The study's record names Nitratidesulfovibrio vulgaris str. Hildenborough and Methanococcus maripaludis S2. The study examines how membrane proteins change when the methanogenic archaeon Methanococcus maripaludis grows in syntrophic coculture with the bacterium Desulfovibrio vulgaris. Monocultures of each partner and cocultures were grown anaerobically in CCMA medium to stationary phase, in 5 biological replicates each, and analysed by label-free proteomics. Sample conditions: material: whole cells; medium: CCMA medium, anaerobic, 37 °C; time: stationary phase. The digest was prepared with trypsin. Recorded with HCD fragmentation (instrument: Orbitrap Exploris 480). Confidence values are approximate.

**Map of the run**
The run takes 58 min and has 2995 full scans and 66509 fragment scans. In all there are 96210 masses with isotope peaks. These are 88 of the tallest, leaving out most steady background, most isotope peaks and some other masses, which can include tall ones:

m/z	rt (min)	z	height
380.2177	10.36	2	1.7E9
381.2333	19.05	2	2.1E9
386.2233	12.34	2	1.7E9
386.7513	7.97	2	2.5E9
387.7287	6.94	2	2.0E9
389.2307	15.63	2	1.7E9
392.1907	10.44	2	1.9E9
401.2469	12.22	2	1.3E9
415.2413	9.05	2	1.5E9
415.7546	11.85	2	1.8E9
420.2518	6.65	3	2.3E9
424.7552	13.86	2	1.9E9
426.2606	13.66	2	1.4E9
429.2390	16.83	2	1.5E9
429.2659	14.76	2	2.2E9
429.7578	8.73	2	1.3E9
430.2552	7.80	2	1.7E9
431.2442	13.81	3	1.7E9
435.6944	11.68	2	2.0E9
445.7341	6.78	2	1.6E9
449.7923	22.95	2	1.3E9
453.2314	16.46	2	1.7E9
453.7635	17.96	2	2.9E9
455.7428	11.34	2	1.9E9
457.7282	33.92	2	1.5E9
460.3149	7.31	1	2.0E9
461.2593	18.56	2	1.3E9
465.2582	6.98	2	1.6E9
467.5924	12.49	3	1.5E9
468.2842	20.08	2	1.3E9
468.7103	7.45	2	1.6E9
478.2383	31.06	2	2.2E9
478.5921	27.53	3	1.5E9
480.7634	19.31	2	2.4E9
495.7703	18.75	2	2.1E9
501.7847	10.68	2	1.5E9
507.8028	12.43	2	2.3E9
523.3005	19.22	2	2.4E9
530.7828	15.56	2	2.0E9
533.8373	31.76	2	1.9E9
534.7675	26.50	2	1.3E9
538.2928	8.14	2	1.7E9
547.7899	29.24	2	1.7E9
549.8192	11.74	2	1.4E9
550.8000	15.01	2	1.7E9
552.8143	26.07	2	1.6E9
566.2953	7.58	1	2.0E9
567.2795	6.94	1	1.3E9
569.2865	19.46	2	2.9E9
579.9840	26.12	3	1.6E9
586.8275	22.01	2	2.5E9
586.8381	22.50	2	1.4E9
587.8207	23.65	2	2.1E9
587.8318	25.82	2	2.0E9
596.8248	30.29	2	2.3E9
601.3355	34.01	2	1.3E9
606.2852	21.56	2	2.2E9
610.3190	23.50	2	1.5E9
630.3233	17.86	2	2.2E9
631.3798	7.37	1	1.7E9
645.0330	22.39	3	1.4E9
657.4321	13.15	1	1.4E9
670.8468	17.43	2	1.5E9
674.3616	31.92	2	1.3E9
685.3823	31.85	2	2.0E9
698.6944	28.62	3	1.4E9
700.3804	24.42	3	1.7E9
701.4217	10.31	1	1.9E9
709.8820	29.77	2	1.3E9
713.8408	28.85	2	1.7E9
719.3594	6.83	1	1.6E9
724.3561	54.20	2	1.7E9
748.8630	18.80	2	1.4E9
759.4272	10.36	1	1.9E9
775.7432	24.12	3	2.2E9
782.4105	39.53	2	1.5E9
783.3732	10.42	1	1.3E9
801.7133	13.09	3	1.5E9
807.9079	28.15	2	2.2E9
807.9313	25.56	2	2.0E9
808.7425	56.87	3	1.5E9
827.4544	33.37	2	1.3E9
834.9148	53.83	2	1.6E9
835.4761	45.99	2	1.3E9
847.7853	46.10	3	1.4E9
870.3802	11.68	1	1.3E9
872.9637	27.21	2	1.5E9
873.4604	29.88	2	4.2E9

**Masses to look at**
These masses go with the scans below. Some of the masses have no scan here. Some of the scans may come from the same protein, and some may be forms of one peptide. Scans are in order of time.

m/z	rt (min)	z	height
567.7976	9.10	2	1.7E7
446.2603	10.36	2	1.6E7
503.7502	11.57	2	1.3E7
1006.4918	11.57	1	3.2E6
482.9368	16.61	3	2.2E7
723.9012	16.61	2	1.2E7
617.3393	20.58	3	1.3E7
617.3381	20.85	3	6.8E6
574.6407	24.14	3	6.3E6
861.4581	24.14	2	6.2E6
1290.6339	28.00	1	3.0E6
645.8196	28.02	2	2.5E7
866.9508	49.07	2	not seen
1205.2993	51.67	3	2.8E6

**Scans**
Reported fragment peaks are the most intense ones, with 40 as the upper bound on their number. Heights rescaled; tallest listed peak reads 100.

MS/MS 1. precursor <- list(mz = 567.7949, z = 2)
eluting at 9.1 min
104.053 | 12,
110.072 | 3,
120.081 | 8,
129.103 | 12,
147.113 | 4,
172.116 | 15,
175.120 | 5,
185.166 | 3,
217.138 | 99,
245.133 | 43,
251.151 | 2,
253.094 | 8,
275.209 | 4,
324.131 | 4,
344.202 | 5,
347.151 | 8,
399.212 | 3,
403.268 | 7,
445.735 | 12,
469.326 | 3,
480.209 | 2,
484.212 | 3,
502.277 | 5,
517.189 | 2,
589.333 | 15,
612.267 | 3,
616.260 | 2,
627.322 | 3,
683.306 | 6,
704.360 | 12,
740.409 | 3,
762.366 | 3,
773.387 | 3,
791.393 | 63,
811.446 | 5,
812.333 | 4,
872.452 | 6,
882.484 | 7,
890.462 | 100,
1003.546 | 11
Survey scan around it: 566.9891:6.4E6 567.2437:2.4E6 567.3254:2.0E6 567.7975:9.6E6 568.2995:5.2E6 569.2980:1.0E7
ID: MIVSDGEGAKK
Confidence: 90%
Other candidates: n/a
Source protein: Glutamate N-acetyltransferase (argJ, P62065, Methanococcus maripaludis)
Identified fragments: 104.053 (M immonium), 129.103 (y1-H2O+), 147.113 (y1+), 217.138 (a2+), 245.133 (b2+), 275.209 (y2+), 344.202 (b3+), 403.268 (y4+), 445.735 (y9++), 502.277 (y10++), 589.333 (y6+), 704.360 (y7+), 773.387 (y8-H2O+), 791.393 (y8+), 872.452 (y9-H2O+), 890.462 (y9+), 1003.546 (y10+)

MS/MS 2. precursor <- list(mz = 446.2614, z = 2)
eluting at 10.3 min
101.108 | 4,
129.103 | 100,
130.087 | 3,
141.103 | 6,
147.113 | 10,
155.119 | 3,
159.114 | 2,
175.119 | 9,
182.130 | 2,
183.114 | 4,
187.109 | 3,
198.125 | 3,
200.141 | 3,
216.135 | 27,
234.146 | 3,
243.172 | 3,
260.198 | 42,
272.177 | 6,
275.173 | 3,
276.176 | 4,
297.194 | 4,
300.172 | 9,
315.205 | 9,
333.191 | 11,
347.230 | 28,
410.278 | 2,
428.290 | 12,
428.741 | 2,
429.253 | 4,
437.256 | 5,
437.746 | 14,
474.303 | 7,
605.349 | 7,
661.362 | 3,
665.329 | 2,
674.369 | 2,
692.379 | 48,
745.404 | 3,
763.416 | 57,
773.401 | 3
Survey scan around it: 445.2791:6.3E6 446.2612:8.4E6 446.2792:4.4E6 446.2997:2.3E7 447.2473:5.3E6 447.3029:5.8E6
ID: KASMSIVR
Confidence: 99%
Other candidates: n/a
Source protein: Glutamate N-acetyltransferase (argJ, P62065, Methanococcus maripaludis)
Identified fragments: 101.108 (a1+), 175.119 (y1+), 182.130 (b2-H2O+), 183.114 (b2-NH3+), 200.141 (b2+), 437.256 (parent-H2O++), 437.746 (parent-NH3++), 474.303 (y4+), 605.349 (y5+), 674.369 (y6-H2O+), 692.379 (y6+), 745.404 (y7-H2O+), 763.416 (y7+)

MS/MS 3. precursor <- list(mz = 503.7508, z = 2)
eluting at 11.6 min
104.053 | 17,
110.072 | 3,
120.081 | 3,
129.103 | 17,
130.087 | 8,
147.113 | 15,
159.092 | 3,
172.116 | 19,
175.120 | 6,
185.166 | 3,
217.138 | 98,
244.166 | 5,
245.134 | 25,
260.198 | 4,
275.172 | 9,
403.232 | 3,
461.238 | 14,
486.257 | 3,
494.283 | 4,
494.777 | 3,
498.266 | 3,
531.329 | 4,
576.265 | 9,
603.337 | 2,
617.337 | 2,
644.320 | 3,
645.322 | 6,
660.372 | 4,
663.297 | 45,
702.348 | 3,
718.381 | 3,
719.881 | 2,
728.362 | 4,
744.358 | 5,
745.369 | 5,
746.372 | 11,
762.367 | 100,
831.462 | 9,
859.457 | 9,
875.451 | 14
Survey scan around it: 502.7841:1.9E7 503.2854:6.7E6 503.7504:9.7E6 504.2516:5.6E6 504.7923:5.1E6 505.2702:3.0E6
Against scan 1, the neutral mass is about 128.09 Da lighter. Recurring here: scan 1's b2+ and y1+. Shifted by that mass: scan 1's y4+ to 275.172 (y3+ here), y6+ to 461.238 (y5+ here), y7+ to 576.265 (y6+ here), y8+ to 663.297 (y7+ here), y9+ to 762.367 (y8+ here).
ID: MIVSDGEGAK
Confidence: 99%
Other candidates: n/a
Source protein: Glutamate N-acetyltransferase (argJ, P62065, Methanococcus maripaludis)
Identified fragments: 104.053 (M immonium), 129.103 (y1-H2O+), 130.087 (y1-NH3+), 147.113 (y1+), 217.138 (a2+), 245.134 (b2+), 275.172 (y3+), 461.238 (y5+), 576.265 (y6+), 663.297 (y7+), 744.358 (y8-H2O+), 762.367 (y8+), 875.451 (y9+)

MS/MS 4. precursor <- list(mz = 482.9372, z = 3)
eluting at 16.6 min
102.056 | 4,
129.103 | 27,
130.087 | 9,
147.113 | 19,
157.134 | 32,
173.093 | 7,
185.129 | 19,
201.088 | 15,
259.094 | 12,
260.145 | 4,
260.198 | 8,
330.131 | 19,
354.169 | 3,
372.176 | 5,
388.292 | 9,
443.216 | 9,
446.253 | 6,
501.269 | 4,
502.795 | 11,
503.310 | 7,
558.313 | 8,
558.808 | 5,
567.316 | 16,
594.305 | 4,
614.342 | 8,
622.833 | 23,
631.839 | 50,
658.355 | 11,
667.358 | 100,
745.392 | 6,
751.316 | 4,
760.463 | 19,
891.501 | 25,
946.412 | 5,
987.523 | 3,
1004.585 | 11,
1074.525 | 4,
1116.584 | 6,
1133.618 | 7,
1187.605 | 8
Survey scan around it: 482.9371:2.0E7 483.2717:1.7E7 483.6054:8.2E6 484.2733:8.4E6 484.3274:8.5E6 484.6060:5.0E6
ID: LAEEIMKEDKIK
Confidence: 99%
Other candidates: n/a
Source protein: Glutamate N-acetyltransferase (argJ, P62065, Methanococcus maripaludis)
Identified fragments: 102.056 (E immonium), 129.103 (y1-H2O+), 130.087 (y1-NH3+), 147.113 (y1+), 157.134 (a2+), 173.093 (internal-AE-CO), 185.129 (b2+), 201.088 (internal-AE), 259.094 (internal-EE), 260.145 (internal-MK), 260.198 (y2+), 330.131 (internal-AEE), 354.169 (internal-EEI-H2O), 372.176 (internal-EEI), 388.292 (y3+), 443.216 (b4+), 446.253 (y7++), 501.269 (internal-KEDK), 502.795 (y8++), 558.313 (y9-H2O++), 558.808 (y9-NH3++), 567.316 (y9++), 594.305 (b10++), 622.833 (y10-H2O++), 631.839 (y10++), 658.355 (y11-H2O++), 667.358 (y11++), 760.463 (y6+), 891.501 (y7+), 1004.585 (y8+), 1133.618 (y9+), 1187.605 (b10+)

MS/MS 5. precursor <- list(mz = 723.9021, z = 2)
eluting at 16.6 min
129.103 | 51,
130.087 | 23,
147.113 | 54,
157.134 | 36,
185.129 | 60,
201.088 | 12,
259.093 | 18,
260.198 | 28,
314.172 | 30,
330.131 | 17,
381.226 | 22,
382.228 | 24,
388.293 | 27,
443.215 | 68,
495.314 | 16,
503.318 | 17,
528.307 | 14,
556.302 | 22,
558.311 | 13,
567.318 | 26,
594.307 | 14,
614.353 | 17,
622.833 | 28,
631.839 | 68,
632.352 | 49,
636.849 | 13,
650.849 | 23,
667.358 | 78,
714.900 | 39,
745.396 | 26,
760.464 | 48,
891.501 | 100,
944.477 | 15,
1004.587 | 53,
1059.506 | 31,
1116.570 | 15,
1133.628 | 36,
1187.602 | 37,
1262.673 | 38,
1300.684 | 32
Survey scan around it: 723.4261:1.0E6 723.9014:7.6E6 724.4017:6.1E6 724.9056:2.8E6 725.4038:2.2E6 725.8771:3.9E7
Same neutral mass as scan 4, at another charge and at about the same time. The peaks in common include scan 4's y3+, y6+, y7+, y8+, y9+, y9++, y10++ and y11++.
ID: LAEEIMKEDKIK
Confidence: 99%
Other candidates: n/a
Source protein: Glutamate N-acetyltransferase (argJ, P62065, Methanococcus maripaludis)
Identified fragments: 129.103 (y1-H2O+), 130.087 (y1-NH3+), 147.113 (y1+), 157.134 (a2+), 185.129 (b2+), 201.088 (internal-AE), 259.093 (internal-EE), 260.198 (y2+), 314.172 (b3+), 330.131 (internal-AEE), 388.293 (y3+), 443.215 (b4+), 503.318 (y4+), 528.307 (a5+), 556.302 (b5+), 558.311 (y9-H2O++), 567.318 (y9++), 594.307 (b10++), 614.353 (y5-H2O+), 622.833 (y10-H2O++), 631.839 (y10++), 650.849 (b11++), 667.358 (y11++), 714.900 (parent-H2O++), 760.464 (y6+), 891.501 (y7+), 944.477 (b8+), 1004.587 (y8+), 1059.506 (b9+), 1133.628 (y9+), 1187.602 (b10+), 1262.673 (y10+), 1300.684 (b11+)

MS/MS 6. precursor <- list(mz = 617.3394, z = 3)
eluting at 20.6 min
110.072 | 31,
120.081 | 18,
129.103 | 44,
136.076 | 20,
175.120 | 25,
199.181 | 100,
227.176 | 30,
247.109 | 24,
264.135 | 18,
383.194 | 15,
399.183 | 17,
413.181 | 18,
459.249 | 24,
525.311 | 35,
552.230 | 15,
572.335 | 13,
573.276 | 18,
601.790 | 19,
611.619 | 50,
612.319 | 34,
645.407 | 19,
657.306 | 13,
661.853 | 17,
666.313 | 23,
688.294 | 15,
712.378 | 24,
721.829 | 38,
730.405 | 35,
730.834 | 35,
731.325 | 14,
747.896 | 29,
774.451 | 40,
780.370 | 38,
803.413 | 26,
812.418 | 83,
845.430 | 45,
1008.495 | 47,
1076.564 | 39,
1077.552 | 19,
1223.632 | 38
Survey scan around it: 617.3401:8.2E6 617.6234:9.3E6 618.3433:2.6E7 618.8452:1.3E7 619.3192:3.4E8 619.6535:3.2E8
ID: LIEATVFGAETKEDAKK
Confidence: 90%
Other candidates: n/a
Source protein: Glutamate N-acetyltransferase (argJ, P62065, Methanococcus maripaludis)
Identified fragments: 120.081 (F immonium), 129.103 (y1-H2O+), 199.181 (a2+), 227.176 (b2+), 612.319 (y11++), 661.853 (y12++), 712.378 (y13++), 747.896 (y14++), 774.451 (b7+), 803.413 (y15-H2O++), 812.418 (y15++), 1076.564 (y10+), 1223.632 (y11+)
Looks chimeric with: QYVEEGHYDGTIFHR (3+), giving 175.120 (y1+), 459.249 (y3+), 572.335 (y4+), 730.405 (y6+), 845.430 (y7+), 1008.495 (y8+)

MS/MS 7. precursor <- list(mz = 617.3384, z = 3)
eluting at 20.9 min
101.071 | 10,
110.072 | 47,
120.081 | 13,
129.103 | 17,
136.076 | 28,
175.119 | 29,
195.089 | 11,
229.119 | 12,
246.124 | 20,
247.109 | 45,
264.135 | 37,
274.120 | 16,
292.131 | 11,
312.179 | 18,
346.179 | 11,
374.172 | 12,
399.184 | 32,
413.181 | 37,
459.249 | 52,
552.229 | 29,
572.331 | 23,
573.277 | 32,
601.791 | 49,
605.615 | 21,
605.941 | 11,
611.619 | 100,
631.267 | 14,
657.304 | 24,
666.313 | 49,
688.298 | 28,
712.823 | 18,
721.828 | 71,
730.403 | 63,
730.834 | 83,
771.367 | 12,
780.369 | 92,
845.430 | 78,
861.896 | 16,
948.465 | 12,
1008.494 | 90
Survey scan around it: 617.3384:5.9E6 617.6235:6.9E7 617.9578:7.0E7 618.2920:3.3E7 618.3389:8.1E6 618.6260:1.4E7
ID: KLIEATVFGAETKEDAK
Confidence: 60%
Other candidates: n/a
Source protein: Glutamate N-acetyltransferase (argJ, P62065, Methanococcus maripaludis), if the peptide is right
Identified fragments: 120.081 (F immonium), 129.103 (y1-H2O+), 346.179 (y6++), 573.277 (y5-NH3+), 948.465 (y9+)
Looks chimeric with: QYVEEGHYDGTIFHR (3+), giving 175.119 (y1+), 292.131 (b2+), 312.179 (y2+), 459.249 (y3+), 572.331 (y4+), 730.403 (y6+), 845.430 (y7+), 1008.494 (y8+)

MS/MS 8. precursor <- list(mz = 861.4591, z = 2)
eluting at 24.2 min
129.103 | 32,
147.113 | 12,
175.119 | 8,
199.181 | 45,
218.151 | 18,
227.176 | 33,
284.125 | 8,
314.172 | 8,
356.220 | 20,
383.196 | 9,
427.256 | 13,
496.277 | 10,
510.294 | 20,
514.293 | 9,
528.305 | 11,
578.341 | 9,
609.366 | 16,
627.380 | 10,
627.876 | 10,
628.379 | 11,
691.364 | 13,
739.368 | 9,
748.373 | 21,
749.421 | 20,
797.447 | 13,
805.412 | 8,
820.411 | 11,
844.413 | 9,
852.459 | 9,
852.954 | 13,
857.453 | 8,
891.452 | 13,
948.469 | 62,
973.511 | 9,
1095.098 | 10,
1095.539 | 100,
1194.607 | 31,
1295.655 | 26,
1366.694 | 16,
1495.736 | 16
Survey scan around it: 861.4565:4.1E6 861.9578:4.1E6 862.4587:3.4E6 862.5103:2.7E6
Relative to scan 6, this peptide measures about 128.09 Da lighter. The peaks in common include that scan's b2+. Moved by the same mass, divided by the ion's charge: that scan's y10+ to 948.469 (y9+ here), y11+ to 1095.539 (y10+ here), y15++ to 748.373 (y14++ here).
ID: LIEATVFGAETKEDAK
Confidence: 99%
Other candidates: n/a
Source protein: Glutamate N-acetyltransferase (argJ, P62065, Methanococcus maripaludis)
Identified fragments: 129.103 (y1-H2O+), 147.113 (y1+), 199.181 (a2+), 218.151 (y2+), 227.176 (b2+), 314.172 (internal-IEA), 356.220 (b3+), 427.256 (b4+), 510.294 (b5-H2O+), 528.305 (b5+), 609.366 (b6-H2O+), 627.380 (b6+), 691.364 (y6+), 739.368 (y14-H2O++), 748.373 (y14++), 820.411 (y7+), 852.459 (parent-H2O++), 852.954 (parent-H2O++ 13C), 891.452 (y8+), 948.469 (y9+), 1095.539 (y10+), 1194.607 (y11+), 1295.655 (y12+), 1366.694 (y13+), 1495.736 (y14+)

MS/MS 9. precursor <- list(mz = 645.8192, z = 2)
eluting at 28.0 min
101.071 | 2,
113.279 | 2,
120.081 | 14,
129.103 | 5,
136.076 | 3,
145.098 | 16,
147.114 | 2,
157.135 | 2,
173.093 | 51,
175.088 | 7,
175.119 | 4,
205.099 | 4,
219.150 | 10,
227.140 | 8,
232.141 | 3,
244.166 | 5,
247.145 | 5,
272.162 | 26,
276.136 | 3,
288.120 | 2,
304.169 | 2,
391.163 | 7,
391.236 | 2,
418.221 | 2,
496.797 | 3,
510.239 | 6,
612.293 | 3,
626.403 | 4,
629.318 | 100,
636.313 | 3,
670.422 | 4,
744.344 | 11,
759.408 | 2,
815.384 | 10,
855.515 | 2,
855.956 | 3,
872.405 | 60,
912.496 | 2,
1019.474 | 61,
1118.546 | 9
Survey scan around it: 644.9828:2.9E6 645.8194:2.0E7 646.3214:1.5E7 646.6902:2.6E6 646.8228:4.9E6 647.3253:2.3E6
ID: TAVFGADPNWGR
Confidence: 99%
Other candidates: n/a
Source protein: Glutamate N-acetyltransferase (argJ, P62065, Methanococcus maripaludis)
Identified fragments: 120.081 (F immonium), 145.098 (a2+), 173.093 (b2+), 175.119 (y1+), 205.099 (internal-FG), 219.150 (internal-VF-CO), 232.141 (y2+), 244.166 (a3+), 247.145 (internal-VF), 272.162 (b3+), 276.136 (internal-FGA), 304.169 (internal-VFG), 391.163 (internal-FGAD), 418.221 (y3+), 510.239 (y9++), 612.293 (y5-NH3+), 629.318 (y5+), 744.344 (y6+), 815.384 (y7+), 872.405 (y8+), 1019.474 (y9+), 1118.546 (y10+)

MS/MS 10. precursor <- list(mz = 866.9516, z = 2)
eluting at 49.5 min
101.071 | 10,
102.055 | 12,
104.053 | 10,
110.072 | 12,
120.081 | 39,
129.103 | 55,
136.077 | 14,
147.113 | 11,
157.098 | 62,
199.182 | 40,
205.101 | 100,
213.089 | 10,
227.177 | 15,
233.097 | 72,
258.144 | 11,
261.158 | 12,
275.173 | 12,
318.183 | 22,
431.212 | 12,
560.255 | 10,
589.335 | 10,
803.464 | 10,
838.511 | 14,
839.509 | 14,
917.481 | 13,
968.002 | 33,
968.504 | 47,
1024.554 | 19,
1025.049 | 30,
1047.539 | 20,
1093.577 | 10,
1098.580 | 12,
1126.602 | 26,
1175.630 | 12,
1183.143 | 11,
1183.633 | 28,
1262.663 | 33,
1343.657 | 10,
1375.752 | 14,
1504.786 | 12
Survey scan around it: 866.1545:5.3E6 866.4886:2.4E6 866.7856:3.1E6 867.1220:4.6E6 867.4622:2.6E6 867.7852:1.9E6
ID: DIEISKEDLTNSLQK
Confidence: 99%
Other candidates: n/a
Source protein: Glutamate N-acetyltransferase (argJ, P62065, Methanococcus maripaludis)
Identified fragments: 101.071 (Q immonium), 102.055 (E immonium), 129.103 (y1-H2O+), 147.113 (y1+), 258.144 (y2-NH3+), 275.173 (y2+), 589.335 (y5+), 803.464 (y7+), 1047.539 (y9+), 1175.630 (y10+), 1262.663 (y11+), 1375.752 (y12+), 1504.786 (y13+)

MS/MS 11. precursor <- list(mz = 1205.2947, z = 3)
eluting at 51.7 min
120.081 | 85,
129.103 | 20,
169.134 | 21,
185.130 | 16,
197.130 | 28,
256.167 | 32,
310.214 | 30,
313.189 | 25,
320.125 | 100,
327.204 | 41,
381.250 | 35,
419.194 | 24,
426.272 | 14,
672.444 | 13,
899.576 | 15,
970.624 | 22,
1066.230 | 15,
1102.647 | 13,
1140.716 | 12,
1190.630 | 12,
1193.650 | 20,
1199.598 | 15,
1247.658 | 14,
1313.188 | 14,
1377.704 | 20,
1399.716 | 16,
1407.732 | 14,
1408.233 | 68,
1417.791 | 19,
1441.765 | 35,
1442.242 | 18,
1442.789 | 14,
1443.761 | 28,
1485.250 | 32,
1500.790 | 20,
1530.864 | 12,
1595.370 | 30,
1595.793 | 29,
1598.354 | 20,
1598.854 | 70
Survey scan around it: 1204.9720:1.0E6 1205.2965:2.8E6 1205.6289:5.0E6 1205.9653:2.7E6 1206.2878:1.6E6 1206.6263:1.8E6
ID: IAAAVGYSGAEMDMNNFDIIISDISSEKQAILVK
Confidence: 60%
Other candidates: n/a
Source protein: Glutamate N-acetyltransferase (argJ, P62065, Methanococcus maripaludis), if the peptide is right
Identified fragments: 120.081 (F immonium), 129.103 (y1-H2O+), 185.130 (b2+), 256.167 (b3+), 313.189 (internal-QAI), 327.204 (b4+), 426.272 (b5+), 1102.647 (y10+), 1199.598 (parent-NH3+++), 1417.791 (y13+), 1530.864 (y14+)

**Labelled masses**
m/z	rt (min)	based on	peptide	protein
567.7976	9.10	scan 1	MIVSDGEGAKK	argJ
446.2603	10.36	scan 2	KASMSIVR	argJ
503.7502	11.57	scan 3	MIVSDGEGAK	argJ
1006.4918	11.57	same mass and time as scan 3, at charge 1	MIVSDGEGAK	argJ
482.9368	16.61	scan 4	LAEEIMKEDKIK	argJ
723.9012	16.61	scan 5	LAEEIMKEDKIK	argJ
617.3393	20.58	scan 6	LIEATVFGAETKEDAKK	argJ
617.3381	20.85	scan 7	KLIEATVFGAETKEDAK (uncertain)	argJ, if the peptide is right
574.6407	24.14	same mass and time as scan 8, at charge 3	LIEATVFGAETKEDAK	argJ
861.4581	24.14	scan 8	LIEATVFGAETKEDAK	argJ
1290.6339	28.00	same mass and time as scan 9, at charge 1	TAVFGADPNWGR	argJ
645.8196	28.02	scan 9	TAVFGADPNWGR	argJ
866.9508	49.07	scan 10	DIEISKEDLTNSLQK	argJ
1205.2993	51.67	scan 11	IAAAVGYSGAEMDMNNFDIIISDISSEKQAILVK (uncertain)	argJ, if the peptide is right

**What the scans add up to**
- Scans 1, 2, 3, 4, 5, 6, 8, 9 and 10: 8 peptides of Glutamate N-acetyltransferase (argJ, P62065, Methanococcus maripaludis). These scans cover residues 197-211, 265-299, 305-316 and 365-376 of its 408 residues. Scans 7 and 11 may belong here too.